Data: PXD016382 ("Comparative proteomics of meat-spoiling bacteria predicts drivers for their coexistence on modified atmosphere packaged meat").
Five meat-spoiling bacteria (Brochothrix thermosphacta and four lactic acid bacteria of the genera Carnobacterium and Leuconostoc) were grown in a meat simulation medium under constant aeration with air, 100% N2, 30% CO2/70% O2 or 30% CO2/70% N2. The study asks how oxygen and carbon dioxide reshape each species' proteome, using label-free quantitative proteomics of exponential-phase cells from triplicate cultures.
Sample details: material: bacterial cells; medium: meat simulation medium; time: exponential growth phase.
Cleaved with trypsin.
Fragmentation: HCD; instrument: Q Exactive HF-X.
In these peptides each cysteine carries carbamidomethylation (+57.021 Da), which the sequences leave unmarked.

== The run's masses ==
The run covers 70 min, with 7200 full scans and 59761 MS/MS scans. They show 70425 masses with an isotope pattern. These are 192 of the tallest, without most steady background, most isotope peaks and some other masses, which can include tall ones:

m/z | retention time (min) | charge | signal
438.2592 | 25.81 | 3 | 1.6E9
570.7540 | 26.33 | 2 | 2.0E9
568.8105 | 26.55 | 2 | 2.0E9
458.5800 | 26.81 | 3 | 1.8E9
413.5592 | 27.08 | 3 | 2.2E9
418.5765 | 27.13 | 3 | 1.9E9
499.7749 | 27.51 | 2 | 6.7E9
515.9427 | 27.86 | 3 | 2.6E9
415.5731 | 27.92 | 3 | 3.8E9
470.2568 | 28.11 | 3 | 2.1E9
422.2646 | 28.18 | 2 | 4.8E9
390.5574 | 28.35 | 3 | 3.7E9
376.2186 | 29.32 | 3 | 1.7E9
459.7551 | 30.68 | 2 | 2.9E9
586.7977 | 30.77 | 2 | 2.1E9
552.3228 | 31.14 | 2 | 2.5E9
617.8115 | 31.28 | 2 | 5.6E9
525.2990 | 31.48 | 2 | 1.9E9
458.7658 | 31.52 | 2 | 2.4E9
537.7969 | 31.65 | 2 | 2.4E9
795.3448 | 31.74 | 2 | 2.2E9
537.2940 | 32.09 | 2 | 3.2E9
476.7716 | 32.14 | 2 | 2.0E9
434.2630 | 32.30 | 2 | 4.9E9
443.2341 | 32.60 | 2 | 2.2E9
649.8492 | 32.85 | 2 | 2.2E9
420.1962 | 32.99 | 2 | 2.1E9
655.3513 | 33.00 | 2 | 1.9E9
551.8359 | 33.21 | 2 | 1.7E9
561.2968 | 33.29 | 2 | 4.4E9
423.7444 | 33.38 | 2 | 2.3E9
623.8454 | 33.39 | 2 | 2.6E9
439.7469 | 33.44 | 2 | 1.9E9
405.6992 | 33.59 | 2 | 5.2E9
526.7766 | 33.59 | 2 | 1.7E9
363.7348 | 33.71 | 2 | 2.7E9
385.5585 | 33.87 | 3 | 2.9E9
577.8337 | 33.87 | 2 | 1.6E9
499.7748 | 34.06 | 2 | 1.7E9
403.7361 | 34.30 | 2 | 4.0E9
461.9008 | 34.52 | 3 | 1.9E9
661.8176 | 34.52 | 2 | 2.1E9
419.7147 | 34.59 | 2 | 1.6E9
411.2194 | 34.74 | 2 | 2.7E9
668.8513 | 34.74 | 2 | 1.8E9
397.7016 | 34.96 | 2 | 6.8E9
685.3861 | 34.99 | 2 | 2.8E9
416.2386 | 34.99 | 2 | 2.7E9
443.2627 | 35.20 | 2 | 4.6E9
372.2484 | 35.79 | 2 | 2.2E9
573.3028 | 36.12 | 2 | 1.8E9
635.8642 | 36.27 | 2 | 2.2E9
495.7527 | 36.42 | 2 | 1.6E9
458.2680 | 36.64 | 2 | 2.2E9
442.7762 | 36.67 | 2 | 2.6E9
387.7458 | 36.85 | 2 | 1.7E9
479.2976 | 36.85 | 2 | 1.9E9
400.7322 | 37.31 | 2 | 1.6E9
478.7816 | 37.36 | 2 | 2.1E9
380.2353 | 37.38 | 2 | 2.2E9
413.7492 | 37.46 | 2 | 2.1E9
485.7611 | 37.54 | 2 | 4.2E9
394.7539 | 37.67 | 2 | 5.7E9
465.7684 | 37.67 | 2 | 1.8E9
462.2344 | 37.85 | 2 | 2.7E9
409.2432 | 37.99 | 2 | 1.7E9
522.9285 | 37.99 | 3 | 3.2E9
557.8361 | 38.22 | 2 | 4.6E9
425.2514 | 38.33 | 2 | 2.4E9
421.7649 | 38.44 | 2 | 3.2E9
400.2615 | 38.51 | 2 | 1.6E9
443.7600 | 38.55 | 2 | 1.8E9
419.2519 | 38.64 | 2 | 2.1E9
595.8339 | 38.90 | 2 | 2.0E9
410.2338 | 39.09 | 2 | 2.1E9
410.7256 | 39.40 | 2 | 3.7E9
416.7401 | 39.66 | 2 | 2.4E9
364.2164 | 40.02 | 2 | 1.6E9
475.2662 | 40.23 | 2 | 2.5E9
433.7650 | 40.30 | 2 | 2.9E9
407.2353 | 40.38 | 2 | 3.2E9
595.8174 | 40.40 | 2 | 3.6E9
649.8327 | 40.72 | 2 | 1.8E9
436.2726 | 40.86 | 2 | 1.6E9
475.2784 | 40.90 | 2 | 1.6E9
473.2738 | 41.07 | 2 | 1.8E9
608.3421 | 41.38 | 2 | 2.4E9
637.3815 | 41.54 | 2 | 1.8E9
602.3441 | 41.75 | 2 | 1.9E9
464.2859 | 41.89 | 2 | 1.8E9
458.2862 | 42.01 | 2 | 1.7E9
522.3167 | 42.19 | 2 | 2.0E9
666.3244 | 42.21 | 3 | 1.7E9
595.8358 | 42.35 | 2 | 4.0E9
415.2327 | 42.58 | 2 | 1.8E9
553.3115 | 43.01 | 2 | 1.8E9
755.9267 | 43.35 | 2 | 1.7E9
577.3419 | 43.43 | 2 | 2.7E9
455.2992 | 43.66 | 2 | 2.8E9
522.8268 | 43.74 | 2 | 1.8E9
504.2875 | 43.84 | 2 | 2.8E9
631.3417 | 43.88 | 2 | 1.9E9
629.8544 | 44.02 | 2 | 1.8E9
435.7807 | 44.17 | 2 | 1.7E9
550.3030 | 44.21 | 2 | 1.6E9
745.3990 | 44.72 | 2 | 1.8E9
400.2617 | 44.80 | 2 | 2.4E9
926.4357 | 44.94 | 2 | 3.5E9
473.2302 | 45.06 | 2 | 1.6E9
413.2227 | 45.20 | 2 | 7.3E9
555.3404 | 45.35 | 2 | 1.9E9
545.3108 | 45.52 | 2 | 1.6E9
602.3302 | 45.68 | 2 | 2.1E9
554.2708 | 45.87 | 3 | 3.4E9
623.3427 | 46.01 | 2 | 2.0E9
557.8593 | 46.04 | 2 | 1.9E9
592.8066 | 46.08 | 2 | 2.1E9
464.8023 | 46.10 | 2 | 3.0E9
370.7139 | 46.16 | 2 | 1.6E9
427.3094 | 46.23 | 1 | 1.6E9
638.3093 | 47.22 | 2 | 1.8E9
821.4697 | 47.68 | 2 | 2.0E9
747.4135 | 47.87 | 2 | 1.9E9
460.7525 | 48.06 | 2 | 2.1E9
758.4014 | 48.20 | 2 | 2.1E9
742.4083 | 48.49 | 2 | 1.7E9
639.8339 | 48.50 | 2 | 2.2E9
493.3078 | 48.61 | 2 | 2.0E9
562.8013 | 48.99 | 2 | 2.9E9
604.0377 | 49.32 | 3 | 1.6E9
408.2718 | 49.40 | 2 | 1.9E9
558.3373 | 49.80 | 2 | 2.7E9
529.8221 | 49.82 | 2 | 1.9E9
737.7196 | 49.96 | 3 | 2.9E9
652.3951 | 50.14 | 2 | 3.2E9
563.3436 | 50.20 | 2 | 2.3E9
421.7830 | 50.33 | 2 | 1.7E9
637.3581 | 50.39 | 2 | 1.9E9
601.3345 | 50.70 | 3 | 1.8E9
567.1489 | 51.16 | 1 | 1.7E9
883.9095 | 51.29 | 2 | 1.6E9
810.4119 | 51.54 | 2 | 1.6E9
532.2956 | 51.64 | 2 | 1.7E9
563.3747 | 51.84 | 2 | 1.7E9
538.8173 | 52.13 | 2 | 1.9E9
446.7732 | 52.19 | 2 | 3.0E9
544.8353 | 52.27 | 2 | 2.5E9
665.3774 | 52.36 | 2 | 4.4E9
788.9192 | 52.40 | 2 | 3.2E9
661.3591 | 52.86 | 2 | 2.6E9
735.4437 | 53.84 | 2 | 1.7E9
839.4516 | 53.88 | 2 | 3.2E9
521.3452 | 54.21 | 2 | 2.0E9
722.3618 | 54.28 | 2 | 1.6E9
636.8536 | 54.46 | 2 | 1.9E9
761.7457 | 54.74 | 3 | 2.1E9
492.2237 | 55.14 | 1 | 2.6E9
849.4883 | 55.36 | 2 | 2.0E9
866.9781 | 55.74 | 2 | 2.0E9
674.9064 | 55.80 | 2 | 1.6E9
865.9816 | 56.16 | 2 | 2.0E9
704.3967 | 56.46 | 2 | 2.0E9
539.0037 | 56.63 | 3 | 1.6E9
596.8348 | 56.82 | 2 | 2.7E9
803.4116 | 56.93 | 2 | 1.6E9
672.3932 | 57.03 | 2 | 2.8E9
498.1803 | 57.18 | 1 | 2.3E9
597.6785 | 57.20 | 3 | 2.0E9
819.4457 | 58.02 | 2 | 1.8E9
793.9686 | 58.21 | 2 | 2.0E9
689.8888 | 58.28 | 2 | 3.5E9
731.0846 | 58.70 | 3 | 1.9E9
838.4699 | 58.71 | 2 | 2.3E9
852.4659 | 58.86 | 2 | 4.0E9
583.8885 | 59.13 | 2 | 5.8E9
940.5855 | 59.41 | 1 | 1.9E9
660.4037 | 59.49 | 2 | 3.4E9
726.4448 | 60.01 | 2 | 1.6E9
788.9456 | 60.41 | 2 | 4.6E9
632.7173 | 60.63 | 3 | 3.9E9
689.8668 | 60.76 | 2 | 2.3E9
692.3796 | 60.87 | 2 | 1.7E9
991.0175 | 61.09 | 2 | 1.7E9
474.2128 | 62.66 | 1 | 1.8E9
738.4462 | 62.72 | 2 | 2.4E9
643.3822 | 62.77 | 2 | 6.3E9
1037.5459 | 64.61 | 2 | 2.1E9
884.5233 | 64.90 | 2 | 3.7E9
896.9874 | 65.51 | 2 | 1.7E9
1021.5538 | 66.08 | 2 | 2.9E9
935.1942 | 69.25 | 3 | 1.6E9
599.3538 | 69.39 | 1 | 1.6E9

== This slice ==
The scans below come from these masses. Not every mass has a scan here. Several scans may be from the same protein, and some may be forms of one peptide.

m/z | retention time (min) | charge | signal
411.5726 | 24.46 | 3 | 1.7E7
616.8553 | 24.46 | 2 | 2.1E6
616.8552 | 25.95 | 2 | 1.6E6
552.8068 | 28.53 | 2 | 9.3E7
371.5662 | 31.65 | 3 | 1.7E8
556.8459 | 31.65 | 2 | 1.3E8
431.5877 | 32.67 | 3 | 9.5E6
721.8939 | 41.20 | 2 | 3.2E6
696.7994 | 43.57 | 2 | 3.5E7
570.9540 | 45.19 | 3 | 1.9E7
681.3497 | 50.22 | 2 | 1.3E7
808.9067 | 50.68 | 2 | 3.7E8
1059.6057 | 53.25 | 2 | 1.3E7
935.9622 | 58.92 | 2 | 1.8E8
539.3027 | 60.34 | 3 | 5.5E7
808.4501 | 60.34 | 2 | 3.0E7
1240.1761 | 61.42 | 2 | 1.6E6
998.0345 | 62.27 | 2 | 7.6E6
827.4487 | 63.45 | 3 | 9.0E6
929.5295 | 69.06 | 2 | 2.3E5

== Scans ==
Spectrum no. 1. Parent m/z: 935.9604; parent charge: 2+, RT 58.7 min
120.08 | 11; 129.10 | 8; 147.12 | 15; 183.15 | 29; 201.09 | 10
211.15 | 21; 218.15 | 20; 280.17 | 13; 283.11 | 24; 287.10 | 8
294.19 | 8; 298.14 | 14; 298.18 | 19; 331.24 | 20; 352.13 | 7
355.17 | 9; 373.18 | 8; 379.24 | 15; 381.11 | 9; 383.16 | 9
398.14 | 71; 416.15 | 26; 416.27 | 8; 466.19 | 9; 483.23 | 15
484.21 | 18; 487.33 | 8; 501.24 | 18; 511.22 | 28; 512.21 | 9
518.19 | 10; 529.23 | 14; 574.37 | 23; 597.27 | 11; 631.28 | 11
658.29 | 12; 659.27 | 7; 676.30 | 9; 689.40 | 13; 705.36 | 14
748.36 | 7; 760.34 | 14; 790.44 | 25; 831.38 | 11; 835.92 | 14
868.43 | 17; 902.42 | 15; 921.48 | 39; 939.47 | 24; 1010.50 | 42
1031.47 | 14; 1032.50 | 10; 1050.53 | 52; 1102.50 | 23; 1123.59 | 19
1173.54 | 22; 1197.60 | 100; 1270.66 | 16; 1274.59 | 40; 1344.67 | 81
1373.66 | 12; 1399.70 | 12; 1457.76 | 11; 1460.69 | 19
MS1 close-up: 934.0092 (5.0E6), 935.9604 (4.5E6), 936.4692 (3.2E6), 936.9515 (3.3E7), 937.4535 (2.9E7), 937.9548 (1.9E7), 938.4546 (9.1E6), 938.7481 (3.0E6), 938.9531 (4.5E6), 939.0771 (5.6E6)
ID: AEPLSVTAAEAAYGDMFK
ID confidence: high
Protein: peptidylprolyl isomerase (BTBSAS_90081, A0A1D2KYS8)
Fragment assignments:
120.08,imm(F)
129.10,y1-H2O
147.12,y1
201.09,b2
280.17,int PLS-H2O
294.19,y2
298.14,b3
298.18,int PLS
760.34,y6
831.38,y7
835.92,y16^2+
902.42,y8
1031.47,y9
1102.50,y10
1173.54,y11
1274.59,y12
1373.66,y13
1460.69,y14
Probably mixed in: GLSDVEFIAAYSSDLQR/2 at m/z 935.97, with b4 373.18, y3 416.27, y6 705.36, b7 748.36, y7 868.43, y8 939.47, y9 1010.50, y10 1123.59, y11 1270.66, y12 1399.70

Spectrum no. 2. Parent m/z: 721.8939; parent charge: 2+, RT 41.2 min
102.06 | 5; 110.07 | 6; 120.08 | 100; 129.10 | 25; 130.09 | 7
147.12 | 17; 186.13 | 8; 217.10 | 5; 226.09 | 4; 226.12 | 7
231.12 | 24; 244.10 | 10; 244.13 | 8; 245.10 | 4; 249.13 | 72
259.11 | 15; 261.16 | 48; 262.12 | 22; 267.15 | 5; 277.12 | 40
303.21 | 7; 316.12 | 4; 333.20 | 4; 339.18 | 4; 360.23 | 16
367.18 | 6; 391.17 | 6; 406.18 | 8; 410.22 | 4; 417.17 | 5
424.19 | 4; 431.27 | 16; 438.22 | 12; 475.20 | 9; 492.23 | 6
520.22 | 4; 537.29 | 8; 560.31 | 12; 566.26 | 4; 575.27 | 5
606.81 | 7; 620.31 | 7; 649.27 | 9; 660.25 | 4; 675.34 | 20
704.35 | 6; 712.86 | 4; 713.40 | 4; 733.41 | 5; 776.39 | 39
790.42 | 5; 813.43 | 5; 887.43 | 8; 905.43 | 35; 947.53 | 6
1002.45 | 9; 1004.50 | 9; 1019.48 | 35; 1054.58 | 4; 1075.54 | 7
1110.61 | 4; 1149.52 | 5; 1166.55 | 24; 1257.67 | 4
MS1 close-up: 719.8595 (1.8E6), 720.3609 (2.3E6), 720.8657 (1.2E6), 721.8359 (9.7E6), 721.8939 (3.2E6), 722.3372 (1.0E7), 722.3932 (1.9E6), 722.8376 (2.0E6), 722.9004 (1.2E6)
ID: GKFYTILGQSGSGK
ID confidence: fairly high
Protein: ABC transporter ATP-binding protein (yclH, A0A1D2LP82)
Fragment assignments:
120.08,imm(F)
129.10,y1-H2O
130.09,y1-NH3
147.12,y1
186.13,b2
333.20,b3
620.31,y7
947.53,y10
1110.61,y11
1257.67,y12
Probably mixed in: EFFNETDEAVNK/2 at m/z 721.84, with y2 261.16, b2 277.12, y3 360.23, b3 424.19, y4 431.27, y5 560.31, y6 675.34, y7 776.39, y8 905.43, y9 1019.48, y10 1166.55

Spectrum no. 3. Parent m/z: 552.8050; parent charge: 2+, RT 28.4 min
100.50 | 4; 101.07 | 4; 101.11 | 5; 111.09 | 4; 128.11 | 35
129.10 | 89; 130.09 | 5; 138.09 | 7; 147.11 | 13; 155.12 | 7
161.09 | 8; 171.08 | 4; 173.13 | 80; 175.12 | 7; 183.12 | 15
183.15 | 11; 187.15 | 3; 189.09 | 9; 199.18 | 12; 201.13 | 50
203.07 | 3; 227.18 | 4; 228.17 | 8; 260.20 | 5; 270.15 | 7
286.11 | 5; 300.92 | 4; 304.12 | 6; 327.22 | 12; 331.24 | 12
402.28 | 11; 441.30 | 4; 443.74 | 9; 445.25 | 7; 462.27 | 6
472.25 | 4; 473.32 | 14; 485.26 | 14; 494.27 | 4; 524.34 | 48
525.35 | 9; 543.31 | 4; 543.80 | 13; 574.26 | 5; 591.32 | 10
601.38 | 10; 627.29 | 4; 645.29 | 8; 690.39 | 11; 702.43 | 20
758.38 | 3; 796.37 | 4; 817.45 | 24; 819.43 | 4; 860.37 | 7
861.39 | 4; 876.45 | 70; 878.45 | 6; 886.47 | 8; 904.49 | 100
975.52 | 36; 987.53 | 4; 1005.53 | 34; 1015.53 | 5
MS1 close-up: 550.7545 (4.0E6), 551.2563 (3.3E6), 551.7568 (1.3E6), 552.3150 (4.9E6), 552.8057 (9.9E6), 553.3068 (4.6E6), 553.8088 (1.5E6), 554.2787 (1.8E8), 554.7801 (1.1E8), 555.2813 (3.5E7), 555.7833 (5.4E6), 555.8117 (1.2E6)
ID: VTSDTQAAALK
ID confidence: high
Protein: peptidylprolyl isomerase (BTBSAS_90081, A0A1D2KYS8)
Fragment assignments:
101.07,imm(Q)
101.11,imm(K)
129.10,y1-H2O
130.09,y1-NH3
147.11,y1
161.09,int TS-CO
171.08,int TS-H2O
173.13,a2
183.12,b2-H2O
189.09,int TS
201.13,b2
203.07,int SD
260.20,y2
270.15,b3-H2O
286.11,int TSD-H2O
304.12,int TSD
331.24,y3
402.28,y4
443.74,y9-H2O^2+
473.32,y5
494.27,y10-H2O^2+
543.80,precursor-H2O^2+
601.38,y6
702.43,y7
817.45,y8
886.47,y9-H2O
904.49,y9
987.53,y10-H2O
1005.53,y10
Probably mixed in: KVGEVESISR/2 at m/z 552.31, with y1 175.12, b2 228.17, y4 462.27, y5 591.32, y6 690.39, y7 819.43, y8 876.45, y9 975.52

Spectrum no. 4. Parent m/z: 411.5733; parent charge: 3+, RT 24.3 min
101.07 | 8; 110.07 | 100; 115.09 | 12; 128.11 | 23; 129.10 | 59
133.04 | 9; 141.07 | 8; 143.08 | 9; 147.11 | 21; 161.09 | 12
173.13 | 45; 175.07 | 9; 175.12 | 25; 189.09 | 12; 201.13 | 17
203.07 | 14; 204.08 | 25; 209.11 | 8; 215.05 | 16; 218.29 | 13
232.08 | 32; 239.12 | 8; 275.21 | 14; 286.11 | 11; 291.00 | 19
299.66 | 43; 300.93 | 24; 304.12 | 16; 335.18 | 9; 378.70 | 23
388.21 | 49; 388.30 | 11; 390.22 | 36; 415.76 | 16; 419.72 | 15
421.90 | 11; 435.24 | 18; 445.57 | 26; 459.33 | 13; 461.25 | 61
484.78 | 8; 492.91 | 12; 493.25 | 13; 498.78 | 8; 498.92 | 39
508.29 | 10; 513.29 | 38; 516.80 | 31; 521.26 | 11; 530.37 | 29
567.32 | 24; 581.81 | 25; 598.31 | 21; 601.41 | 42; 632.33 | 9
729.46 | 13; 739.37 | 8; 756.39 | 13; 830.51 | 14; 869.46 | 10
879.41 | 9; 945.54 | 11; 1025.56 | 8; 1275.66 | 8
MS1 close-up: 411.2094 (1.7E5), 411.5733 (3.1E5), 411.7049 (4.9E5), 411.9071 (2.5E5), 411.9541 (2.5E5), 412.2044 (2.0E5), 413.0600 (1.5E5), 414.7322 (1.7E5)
Compared with scan 3, this peptide measures about 128.10 Da heavier. The peaks in common include that scan's b2 and y1. Shifted by that mass: scan 3's y2 to 388.30 (y3 here), y3 to 459.33 (y4 here), y4 to 530.37 (y5 here), y5 to 601.41 (y6 here), y6 to 729.46 (y7 here).
ID: VTSDTQAAALKK
ID confidence: high
Protein: peptidylprolyl isomerase (BTBSAS_90081, A0A1D2KYS8)
Fragment assignments:
101.07,imm(Q)
129.10,y1-H2O
147.11,y1
173.13,a2
201.13,b2
275.21,y2
286.11,int TSD-H2O
304.12,int TSD
388.30,y3
415.76,y8^2+
459.33,y4
508.29,y10-NH3^2+
516.80,y10^2+
530.37,y5
567.32,y11^2+
601.41,y6
729.46,y7
830.51,y8
945.54,y9

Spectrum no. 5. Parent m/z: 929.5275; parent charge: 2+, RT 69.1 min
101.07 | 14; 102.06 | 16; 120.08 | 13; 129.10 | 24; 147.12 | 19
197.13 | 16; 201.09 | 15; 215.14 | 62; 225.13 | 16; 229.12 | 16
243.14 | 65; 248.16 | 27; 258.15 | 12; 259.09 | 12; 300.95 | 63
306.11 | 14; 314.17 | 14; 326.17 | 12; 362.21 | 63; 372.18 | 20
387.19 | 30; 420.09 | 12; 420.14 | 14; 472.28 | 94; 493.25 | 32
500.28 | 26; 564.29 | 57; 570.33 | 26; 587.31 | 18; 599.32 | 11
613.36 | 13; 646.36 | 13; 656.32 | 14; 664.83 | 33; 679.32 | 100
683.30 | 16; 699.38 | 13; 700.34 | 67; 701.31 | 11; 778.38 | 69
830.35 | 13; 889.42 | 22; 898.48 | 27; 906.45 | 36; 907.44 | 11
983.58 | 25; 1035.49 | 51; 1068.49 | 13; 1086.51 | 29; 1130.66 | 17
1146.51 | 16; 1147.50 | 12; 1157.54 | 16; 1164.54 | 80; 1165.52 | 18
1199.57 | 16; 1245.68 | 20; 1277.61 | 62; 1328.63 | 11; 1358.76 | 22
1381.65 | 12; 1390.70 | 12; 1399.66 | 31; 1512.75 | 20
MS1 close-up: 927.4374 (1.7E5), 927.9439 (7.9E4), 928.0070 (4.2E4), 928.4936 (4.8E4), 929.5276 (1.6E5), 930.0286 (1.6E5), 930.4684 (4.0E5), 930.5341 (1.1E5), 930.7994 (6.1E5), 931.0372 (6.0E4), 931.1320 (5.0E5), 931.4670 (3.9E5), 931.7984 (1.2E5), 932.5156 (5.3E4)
ID: IDTGLLDFGLIIDPVEK
ID confidence: high
Protein: Putative HTH-type transcriptional regulator, LysR family (BTBSAS_50058, A0A2X0R5I0)
Fragment assignments:
102.06,imm(E)
120.08,imm(F)
129.10,y1-H2O
147.12,y1
229.12,b2
258.15,y2-H2O
387.19,b4
472.28,y4
500.28,b5
587.31,y5
613.36,b6
983.58,y9
1130.66,y10
1245.68,y11
1358.76,y12

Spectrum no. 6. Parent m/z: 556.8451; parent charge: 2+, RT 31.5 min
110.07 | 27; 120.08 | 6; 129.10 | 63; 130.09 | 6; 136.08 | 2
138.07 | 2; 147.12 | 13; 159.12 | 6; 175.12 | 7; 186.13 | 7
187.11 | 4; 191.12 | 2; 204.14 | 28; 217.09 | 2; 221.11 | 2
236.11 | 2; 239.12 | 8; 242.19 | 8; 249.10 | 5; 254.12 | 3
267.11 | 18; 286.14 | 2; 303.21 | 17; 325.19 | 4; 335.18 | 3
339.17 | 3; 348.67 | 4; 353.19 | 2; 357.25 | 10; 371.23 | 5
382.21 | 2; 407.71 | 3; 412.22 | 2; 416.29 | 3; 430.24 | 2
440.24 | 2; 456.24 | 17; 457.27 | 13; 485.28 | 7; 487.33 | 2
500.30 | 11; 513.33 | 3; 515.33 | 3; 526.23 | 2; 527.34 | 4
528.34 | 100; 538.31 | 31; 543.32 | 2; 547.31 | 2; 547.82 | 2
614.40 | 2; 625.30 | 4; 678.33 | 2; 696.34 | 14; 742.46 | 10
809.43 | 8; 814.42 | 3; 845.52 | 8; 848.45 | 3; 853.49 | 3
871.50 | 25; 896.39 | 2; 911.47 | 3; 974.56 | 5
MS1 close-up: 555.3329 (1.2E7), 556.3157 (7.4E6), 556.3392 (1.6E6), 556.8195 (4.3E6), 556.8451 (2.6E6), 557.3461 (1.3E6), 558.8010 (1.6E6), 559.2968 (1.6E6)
ID: LKEGAVSAPIK
ID confidence: high
Protein: peptidylprolyl isomerase (BTBSAS_90081, A0A1D2KYS8)
Fragment assignments:
129.10,y1-H2O
130.09,y1-NH3
147.12,y1
242.19,b2
357.25,y3
371.23,b3
500.30,y10^2+
515.33,y5
614.40,y6
742.46,y8
853.49,b9
871.50,y9
Probably mixed in: HESATVAIVGK/2 at m/z 556.32, with y2 204.14, b2 267.11, y3 303.21, y4 416.29, y5 487.33, b5 526.23, b6 625.30, b7 696.34, b8 809.43, y9 845.52, y10 974.56

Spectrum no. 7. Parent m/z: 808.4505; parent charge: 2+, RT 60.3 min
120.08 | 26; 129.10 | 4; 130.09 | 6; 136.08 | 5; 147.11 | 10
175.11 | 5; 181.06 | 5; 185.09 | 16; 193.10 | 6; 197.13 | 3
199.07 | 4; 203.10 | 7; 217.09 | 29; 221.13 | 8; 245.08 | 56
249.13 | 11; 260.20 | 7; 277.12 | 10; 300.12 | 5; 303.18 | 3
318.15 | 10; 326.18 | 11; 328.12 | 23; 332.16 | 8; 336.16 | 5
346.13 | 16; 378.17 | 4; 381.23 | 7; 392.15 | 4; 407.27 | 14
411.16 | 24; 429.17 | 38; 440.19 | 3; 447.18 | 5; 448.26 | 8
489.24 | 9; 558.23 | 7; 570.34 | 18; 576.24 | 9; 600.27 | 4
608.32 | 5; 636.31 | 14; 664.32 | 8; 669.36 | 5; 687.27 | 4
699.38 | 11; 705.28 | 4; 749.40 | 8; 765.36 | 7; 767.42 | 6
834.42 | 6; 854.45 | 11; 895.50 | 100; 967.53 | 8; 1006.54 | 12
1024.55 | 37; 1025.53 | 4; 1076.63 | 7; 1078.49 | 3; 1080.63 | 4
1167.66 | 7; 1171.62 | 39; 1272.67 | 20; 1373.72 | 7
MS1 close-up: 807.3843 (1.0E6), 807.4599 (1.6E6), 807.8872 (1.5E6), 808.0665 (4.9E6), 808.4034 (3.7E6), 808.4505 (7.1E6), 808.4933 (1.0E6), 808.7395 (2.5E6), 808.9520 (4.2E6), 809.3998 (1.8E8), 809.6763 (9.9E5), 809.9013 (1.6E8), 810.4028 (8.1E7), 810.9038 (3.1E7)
ID: STFLSLISGLDTPHK
ID confidence: fairly high
Protein: ABC transporter ATP-binding protein (yclH, A0A1D2LP82)
Fragment assignments:
120.08,imm(F)
129.10,y1-H2O
130.09,y1-NH3
147.11,y1
318.15,b3-H2O
336.16,b3
381.23,y3
767.42,y7
854.45,y8
967.53,y9
1080.63,y10
1167.66,y11
Probably mixed in: DETTFEPVEYFIK/2 at m/z 809.40, with b2 245.08, y2 260.20, b3 346.13, y3 407.27, b4 447.18, y4 570.34, y5 699.38, y7 895.50, y8 1024.55, y9 1171.62, y10 1272.67, y11 1373.72

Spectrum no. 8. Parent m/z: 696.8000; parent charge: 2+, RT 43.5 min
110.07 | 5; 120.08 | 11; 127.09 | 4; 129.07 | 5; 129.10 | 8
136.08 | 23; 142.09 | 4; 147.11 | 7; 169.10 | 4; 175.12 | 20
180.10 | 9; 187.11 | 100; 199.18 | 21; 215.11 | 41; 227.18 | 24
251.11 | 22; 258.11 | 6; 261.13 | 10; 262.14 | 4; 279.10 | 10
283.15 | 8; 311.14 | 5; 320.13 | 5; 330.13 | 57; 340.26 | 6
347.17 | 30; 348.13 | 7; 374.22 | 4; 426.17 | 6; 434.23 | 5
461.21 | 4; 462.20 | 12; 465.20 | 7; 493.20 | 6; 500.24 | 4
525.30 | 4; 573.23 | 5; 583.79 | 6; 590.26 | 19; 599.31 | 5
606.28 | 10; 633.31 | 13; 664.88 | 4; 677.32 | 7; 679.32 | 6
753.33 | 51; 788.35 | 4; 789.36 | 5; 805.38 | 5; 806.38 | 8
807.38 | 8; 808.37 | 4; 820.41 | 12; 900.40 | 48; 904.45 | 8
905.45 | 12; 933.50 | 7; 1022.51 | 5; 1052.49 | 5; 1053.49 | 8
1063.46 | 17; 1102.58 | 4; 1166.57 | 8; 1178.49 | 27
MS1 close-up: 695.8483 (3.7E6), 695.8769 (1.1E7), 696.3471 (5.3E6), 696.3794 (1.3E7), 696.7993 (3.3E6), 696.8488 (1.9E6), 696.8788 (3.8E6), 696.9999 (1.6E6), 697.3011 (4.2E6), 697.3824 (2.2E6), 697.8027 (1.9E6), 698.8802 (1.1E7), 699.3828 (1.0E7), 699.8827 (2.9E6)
ID: DVDYFYQDGDR
ID confidence: high
Protein: ABC transporter ATP-binding protein (yclH, A0A1D2LP82)
Fragment assignments:
120.08,imm(F)
136.08,imm(Y)
175.12,y1
187.11,a2
215.11,b2
251.11,int DY-CO
279.10,int DY
283.15,int YF-CO
311.14,int YF
330.13,b3
347.17,y3
426.17,int DYF
462.20,y4
465.20,a4
493.20,b4
573.23,y5-NH3
590.26,y5
753.33,y6
900.40,y7
1063.46,y8
1178.49,y9
Probably mixed in: ILLM[Oxidation]VQAGDATDK/2 at m/z 695.88, with y1 147.11, b2 227.18, b3 340.26, y4 434.23, y6 606.28, y7 677.32, y8 805.38, y9 904.45

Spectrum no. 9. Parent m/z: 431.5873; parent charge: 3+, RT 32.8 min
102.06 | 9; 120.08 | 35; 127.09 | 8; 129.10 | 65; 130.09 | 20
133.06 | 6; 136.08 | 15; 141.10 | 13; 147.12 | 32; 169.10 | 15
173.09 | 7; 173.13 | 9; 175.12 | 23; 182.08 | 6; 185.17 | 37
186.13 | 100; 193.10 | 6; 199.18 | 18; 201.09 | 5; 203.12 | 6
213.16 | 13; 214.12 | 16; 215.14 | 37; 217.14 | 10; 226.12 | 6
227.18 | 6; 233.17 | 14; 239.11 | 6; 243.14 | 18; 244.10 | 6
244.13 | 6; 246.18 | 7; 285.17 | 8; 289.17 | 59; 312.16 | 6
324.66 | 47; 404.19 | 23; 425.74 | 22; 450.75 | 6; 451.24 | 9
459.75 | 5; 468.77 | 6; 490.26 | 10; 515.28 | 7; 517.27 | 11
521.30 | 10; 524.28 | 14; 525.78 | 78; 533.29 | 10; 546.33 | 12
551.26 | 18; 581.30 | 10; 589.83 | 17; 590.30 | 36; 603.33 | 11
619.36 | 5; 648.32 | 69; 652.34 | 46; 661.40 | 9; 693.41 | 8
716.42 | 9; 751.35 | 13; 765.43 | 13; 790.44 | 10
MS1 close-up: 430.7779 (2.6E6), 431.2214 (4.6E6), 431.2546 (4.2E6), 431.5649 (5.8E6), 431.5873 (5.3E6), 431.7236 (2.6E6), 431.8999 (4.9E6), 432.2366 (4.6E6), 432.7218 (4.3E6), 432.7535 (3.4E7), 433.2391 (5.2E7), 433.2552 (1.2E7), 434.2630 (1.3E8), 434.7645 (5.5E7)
ID: ILEDKFGDKVK with an M+1 precursor
ID confidence: fairly high
Protein: peptidylprolyl isomerase (BTBSAS_90081, A0A1D2KYS8)
Fragment assignments:
102.06,imm(E)
120.08,imm(F)
129.10,y1-H2O
130.09,y1-NH3
147.12,y1
199.18,a2
227.18,b2
246.18,y2
468.77,y8^2+
524.28,y9-H2O^2+
533.29,y9^2+
546.33,y5
589.83,y10^2+
693.41,y6

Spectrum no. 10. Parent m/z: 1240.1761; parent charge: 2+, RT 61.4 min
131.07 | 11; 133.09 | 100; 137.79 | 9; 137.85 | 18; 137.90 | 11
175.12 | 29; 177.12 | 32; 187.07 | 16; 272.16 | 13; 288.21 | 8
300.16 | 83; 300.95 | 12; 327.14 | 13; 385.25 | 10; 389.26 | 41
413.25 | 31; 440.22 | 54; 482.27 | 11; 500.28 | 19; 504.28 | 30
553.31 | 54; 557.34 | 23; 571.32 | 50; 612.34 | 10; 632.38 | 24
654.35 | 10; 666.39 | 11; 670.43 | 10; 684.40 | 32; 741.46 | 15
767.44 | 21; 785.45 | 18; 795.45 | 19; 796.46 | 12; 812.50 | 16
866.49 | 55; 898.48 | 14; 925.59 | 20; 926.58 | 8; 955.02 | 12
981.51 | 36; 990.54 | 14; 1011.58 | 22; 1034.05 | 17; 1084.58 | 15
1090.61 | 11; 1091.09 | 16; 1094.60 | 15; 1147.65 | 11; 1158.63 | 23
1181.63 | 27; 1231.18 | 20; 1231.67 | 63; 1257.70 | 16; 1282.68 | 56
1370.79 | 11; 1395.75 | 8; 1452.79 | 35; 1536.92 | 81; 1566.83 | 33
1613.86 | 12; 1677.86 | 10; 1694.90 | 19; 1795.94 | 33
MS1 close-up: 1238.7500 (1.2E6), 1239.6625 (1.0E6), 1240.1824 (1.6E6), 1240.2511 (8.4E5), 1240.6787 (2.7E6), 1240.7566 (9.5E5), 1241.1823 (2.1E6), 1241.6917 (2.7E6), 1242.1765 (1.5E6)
ID: DALLSALTQNGITSIDAYKDTLR
ID confidence: high
Protein: peptidylprolyl isomerase (BTBSAS_90081, A0A1D2KYS8)
Fragment assignments:
175.12,y1
187.07,b2
272.16,a3
288.21,y2
300.16,b3
385.25,a4
389.26,y3
413.25,b4
482.27,b5-H2O
500.28,b5
504.28,y4
553.31,b6-H2O
571.32,b6
632.38,y5
666.39,b7-H2O
684.40,b7
767.44,b8-H2O
785.45,b8
795.45,y6
866.49,y7
898.48,y16^2+
955.02,y17^2+
981.51,y8
990.54,y18^2+
1034.05,y19^2+
1084.58,b11
1094.60,y9
1181.63,y10
1231.67,precursor-NH3^2+
1282.68,y11
1452.79,y13
1566.83,y14
1613.86,b16
1677.86,y15-NH3
1694.90,y15
1795.94,y16

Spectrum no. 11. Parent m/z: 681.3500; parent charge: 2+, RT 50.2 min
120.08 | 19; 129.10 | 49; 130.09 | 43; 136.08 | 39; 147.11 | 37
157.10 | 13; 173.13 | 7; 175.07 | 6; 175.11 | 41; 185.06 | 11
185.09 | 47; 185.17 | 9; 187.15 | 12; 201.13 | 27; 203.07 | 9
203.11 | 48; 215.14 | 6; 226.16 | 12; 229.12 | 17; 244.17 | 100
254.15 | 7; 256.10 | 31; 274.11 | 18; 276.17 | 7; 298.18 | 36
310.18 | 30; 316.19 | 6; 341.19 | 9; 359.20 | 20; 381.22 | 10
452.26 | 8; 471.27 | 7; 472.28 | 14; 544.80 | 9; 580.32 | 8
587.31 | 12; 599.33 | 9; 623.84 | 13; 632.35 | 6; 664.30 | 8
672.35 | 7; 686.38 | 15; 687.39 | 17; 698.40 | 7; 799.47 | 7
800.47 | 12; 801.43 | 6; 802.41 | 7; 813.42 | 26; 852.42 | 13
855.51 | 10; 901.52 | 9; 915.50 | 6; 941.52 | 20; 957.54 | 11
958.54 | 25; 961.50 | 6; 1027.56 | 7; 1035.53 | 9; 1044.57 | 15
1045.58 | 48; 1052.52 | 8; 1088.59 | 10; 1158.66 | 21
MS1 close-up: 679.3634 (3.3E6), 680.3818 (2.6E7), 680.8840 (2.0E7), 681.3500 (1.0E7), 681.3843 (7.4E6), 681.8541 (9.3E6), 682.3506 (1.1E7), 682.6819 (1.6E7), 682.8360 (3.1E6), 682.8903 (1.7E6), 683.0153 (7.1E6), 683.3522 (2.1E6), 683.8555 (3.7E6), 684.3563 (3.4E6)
ID: DSAFKDVFAAYK
ID confidence: high
Protein: peptidylprolyl isomerase (BTBSAS_90081, A0A1D2KYS8)
Fragment assignments:
120.08,imm(F)
129.10,y1-H2O
130.09,y1-NH3
136.08,imm(Y)
147.11,y1
175.07,a2
185.06,b2-H2O
203.07,b2
256.10,b3-H2O
274.11,b3
310.18,y2
341.19,y6-NH3^2+
381.22,y3
452.26,y4
471.27,y8^2+
544.80,y9^2+
580.32,y10^2+
599.33,y5
623.84,y11^2+
664.30,b6
672.35,precursor-H2O^2+
698.40,y6
813.42,y7
941.52,y8
1052.52,b10
1088.59,y9
Probably mixed in: TTLSGTLVDIDPK/2 at m/z 680.38, with b2 203.11, y2 244.17, b3 316.19, y3 359.20, y4 472.28, y5 587.31, y6 686.38, y7 799.47, y9 957.54, y10 1044.57

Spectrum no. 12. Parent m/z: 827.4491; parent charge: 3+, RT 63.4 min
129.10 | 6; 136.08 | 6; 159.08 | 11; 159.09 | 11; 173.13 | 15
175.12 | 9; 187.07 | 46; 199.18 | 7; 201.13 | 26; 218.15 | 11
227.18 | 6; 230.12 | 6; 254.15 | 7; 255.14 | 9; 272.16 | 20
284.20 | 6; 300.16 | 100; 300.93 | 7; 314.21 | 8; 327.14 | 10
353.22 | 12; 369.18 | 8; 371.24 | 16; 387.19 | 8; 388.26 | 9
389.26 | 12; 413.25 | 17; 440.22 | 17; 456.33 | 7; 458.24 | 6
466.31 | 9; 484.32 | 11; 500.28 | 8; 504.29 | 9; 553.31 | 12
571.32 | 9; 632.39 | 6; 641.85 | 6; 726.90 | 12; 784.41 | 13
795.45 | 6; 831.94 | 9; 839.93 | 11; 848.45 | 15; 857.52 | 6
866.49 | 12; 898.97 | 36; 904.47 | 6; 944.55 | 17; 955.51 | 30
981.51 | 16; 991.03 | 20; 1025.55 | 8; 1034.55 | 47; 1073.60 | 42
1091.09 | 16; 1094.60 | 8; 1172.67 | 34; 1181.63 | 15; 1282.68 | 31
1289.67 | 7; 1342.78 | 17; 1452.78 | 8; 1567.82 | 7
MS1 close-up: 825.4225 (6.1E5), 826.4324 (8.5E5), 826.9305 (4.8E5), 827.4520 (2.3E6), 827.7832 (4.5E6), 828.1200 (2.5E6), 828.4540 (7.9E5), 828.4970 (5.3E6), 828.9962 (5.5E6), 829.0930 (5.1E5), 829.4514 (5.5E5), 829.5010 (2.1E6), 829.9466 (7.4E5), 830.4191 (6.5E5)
Relative to scan 10, the neutral mass is about 0.99 Da heavier. Recurring here: scan 10's y5, y6, y7, y8, y9, y10, y11 and y13. Moved by the same mass, divided by the ion's charge: scan 10's y14 to 1567.82, y16^2+ to 898.97, y17^2+ to 955.51, y18^2+ to 991.03, y19^2+ to 1034.55.
ID: DALLSALTQN[Deamidated]GITSIDAYKDTLR
ID confidence: high
Protein: peptidylprolyl isomerase (BTBSAS_90081, A0A1D2KYS8)
Fragment assignments:
136.08,imm(Y)
159.08,a2
173.13,int LS-CO
175.12,y1
187.07,b2
199.18,int LL-CO
201.13,int LS
227.18,int LL
230.12,int TQ
272.16,a3
300.16,b3
314.21,int LLS
387.19,int N[Deamidated]GIT
389.26,y3
413.25,b4
500.28,b5
504.29,y4
553.31,b6-H2O
571.32,b6
632.39,y5
641.85,y11^2+
726.90,y13^2+
784.41,y14^2+
795.45,y6
839.93,y15-NH3^2+
848.45,y15^2+
866.49,y7
898.97,y16^2+
955.51,y17^2+
981.51,y8
991.03,y18^2+
1025.55,y19-H2O^2+
1034.55,y19^2+
1091.09,y20^2+
1094.60,y9
1181.63,y10
1282.68,y11
1452.78,y13
1567.82,y14

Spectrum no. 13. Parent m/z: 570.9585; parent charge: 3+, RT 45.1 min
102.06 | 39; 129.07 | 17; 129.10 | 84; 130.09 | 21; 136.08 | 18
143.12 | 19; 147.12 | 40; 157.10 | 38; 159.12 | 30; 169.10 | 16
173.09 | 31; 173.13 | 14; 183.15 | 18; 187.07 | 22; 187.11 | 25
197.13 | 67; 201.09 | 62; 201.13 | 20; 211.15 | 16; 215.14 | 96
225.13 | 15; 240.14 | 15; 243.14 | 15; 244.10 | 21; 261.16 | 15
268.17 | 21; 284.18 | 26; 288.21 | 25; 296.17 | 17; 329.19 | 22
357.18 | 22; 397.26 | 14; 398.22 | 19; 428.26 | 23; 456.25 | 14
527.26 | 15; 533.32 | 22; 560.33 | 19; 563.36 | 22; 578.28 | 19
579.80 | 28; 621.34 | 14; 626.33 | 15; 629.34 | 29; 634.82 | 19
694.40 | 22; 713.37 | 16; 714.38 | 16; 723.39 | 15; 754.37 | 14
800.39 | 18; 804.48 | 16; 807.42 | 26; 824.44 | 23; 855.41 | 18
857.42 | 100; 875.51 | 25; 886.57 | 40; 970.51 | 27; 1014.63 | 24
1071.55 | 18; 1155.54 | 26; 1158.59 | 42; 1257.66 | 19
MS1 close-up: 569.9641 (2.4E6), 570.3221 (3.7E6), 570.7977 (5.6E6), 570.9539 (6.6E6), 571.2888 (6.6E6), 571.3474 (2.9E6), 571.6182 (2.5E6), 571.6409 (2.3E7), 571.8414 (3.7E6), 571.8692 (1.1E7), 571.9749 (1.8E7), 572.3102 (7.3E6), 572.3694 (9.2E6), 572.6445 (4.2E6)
ID: EIAELSDETYYLHK
ID confidence: fairly high
Protein: ABC transporter ATP-binding protein (yclH, A0A1D2LP82)
Fragment assignments:
102.06,a1
129.10,y1-H2O
130.09,y1-NH3
136.08,imm(Y)
147.12,y1
215.14,a2
225.13,b2-H2O
243.14,b2
284.18,y2
296.17,b3-H2O
397.26,y3
560.33,y4
578.28,y9^2+
634.82,y10^2+
723.39,y5
807.42,y6-NH3
824.44,y6
1155.54,y9
Probably mixed in: VGEGIVSTIGSSVEHNK/3 at m/z 571.64, with b2 157.10, y2 261.16, y3 398.22, b5 456.25, y6 713.37, y8 857.42, y9 970.51, y10 1071.55, y11 1158.59, y12 1257.66

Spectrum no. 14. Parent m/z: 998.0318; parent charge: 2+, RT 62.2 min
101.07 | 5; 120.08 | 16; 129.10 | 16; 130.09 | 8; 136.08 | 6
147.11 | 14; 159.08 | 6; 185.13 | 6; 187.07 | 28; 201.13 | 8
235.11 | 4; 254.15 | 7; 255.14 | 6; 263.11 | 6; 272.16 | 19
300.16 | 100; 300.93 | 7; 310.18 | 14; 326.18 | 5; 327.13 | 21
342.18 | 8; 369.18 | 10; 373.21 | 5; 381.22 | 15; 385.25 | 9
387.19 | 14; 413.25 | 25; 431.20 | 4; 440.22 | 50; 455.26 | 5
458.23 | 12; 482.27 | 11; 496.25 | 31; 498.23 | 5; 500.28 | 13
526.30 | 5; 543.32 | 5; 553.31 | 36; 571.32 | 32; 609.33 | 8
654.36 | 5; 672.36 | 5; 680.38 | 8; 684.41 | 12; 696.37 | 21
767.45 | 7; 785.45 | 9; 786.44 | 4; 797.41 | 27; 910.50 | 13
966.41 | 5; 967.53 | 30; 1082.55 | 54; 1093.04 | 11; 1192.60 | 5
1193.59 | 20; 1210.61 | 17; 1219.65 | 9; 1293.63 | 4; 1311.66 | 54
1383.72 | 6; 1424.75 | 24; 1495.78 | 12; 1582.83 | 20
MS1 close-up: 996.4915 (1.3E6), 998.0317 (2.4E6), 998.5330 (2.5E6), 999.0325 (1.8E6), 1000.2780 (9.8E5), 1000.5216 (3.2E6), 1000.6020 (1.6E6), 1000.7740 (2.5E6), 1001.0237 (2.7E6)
Compared with scan 12, the neutral mass is about 485.28 Da lighter. Recurring here: that scan's b2, b3, b4, b5 and b6. Moved by the same mass: scan 12's y5 to 147.11 (y1 here), y7 to 381.22 (y3 here), y8 to 496.25 (y4 here), y9 to 609.33 (y5 here), y10 to 696.37 (y6 here).
ID: DALLSALTQN[Deamidated]GITSIDAYK
ID confidence: high
Protein: peptidylprolyl isomerase (BTBSAS_90081, A0A1D2KYS8)
Fragment assignments:
101.07,imm(Q)
129.10,y1-H2O
130.09,y1-NH3
136.08,imm(Y)
147.11,y1
159.08,a2
185.13,int AL
187.07,b2
201.13,int LS
235.11,int AY
272.16,a3
300.16,b3
310.18,y2
373.21,int SALT
381.22,y3
385.25,a4
387.19,int N[Deamidated]GIT
413.25,b4
458.23,int LTQN[Deamidated]
482.27,b5-H2O
496.25,y4
500.28,b5
543.32,a6
553.31,b6-H2O
571.32,b6
609.33,y5
684.41,b7
696.37,y6
767.45,b8-H2O
785.45,b8
797.41,y7
910.50,y8
967.53,y9
1082.55,y10
1192.60,y11-H2O
1193.59,y11-NH3
1210.61,y11
1311.66,y12
1424.75,y13
1495.78,y14
1582.83,y15

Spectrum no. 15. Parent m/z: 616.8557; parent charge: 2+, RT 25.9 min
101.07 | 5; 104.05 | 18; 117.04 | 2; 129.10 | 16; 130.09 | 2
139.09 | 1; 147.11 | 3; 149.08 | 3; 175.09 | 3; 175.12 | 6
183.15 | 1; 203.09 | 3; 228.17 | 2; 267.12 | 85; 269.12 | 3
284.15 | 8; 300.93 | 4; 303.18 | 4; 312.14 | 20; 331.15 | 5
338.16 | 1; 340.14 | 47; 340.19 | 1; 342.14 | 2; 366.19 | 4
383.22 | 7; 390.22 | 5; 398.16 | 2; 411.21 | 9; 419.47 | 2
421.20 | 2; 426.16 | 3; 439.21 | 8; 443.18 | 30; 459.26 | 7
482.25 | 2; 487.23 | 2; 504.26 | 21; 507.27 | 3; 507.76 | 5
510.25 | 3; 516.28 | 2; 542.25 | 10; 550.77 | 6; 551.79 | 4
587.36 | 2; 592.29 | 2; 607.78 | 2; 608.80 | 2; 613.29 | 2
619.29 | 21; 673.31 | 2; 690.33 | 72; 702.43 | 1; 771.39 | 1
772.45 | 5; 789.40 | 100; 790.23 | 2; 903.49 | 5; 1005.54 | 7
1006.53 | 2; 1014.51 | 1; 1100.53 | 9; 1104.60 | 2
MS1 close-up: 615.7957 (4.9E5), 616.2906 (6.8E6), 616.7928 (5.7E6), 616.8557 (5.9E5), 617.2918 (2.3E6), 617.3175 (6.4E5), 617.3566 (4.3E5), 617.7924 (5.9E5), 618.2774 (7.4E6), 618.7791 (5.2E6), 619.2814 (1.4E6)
ID: no confident match

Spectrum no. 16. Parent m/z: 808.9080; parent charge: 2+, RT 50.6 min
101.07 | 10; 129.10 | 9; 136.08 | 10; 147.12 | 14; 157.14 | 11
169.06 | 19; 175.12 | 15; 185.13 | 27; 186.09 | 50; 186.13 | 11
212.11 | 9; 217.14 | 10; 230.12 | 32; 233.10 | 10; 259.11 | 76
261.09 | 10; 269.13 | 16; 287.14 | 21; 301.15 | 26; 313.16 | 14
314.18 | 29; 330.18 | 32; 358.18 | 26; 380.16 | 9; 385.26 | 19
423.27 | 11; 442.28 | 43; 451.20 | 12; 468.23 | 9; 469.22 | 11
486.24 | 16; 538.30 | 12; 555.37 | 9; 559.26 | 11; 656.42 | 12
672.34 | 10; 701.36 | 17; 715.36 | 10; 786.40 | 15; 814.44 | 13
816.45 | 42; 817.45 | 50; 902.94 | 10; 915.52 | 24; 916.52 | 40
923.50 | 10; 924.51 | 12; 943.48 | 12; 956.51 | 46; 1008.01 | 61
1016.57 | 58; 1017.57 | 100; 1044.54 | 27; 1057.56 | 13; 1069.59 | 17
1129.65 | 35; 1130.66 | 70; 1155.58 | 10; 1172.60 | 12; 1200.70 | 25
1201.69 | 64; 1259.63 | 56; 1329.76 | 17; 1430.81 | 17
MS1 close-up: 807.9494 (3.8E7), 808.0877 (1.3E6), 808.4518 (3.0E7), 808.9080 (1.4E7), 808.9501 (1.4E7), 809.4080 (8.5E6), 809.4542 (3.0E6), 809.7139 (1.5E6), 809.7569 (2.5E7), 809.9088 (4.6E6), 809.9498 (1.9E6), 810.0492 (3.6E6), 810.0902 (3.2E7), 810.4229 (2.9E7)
ID: SGNVSQTELYDYLK
ID confidence: high
Protein: peptidylprolyl isomerase (BTBSAS_90081, A0A1D2KYS8)
Fragment assignments:
101.07,imm(Q)
129.10,y1-H2O
136.08,imm(Y)
147.12,y1
259.11,b3
330.18,a4
358.18,b4
423.27,y3
701.36,y5
814.44,y6
943.48,y7
1044.54,y8
1155.58,y9-NH3
1172.60,y9
1259.63,y10
Probably mixed in: GQTQALTVCTLGPLR/2 at m/z 807.95, with y1 175.12, b2 186.09, b3 287.14, y3 385.26, y4 442.28, b5 486.24, y5 555.37, y6 656.42, y7 816.45, y8 915.52, y9 1016.57, y10 1129.65, y11 1200.70

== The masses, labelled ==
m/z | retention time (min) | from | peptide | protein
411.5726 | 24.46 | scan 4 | VTSDTQAAALKK | peptidylprolyl isomerase (A0A1D2KYS8)
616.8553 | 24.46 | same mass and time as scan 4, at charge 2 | VTSDTQAAALKK | peptidylprolyl isomerase (A0A1D2KYS8)
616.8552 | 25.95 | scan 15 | unlabelled | -
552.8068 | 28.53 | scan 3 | VTSDTQAAALK | peptidylprolyl isomerase (A0A1D2KYS8)
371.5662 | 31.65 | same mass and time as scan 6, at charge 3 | LKEGAVSAPIK | peptidylprolyl isomerase (A0A1D2KYS8)
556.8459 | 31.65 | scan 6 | LKEGAVSAPIK | peptidylprolyl isomerase (A0A1D2KYS8)
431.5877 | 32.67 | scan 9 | ILEDKFGDKVK with an M+1 precursor | peptidylprolyl isomerase (A0A1D2KYS8)
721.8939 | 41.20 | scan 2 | GKFYTILGQSGSGK | yclH
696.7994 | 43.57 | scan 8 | DVDYFYQDGDR | yclH
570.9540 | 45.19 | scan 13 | EIAELSDETYYLHK | yclH
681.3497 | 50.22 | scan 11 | DSAFKDVFAAYK | peptidylprolyl isomerase (A0A1D2KYS8)
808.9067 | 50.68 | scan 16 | SGNVSQTELYDYLK | peptidylprolyl isomerase (A0A1D2KYS8)
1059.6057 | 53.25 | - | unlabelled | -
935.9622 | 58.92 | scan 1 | AEPLSVTAAEAAYGDMFK | peptidylprolyl isomerase (A0A1D2KYS8)
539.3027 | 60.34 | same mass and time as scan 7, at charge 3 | STFLSLISGLDTPHK | yclH
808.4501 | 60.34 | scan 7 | STFLSLISGLDTPHK | yclH
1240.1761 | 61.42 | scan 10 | DALLSALTQNGITSIDAYKDTLR | peptidylprolyl isomerase (A0A1D2KYS8)
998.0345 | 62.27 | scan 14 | DALLSALTQN[Deamidated]GITSIDAYK | peptidylprolyl isomerase (A0A1D2KYS8)
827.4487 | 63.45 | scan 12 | DALLSALTQN[Deamidated]GITSIDAYKDTLR | peptidylprolyl isomerase (A0A1D2KYS8)
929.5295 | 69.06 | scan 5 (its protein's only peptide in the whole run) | IDTGLLDFGLIIDPVEK | Putative HTH-type transcriptional regulator, LysR family (A0A2X0R5I0) (rests on one peptide)

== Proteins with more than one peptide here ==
- Scans 1, 3, 4, 6, 9, 10, 11, 12, 14 and 16: 9 peptides of peptidylprolyl isomerase (BTBSAS_90081, A0A1D2KYS8). These scans cover residues 39-52, 68-78, 97-119, 197-214, 219-229, 265-276 and 287-298 of its 305 residues.
- Scans 2, 7, 8 and 13: 4 peptides of ABC transporter ATP-binding protein (yclH, A0A1D2LP82). These scans cover residues 8-18, 33-61 and 204-217 of its 224 residues.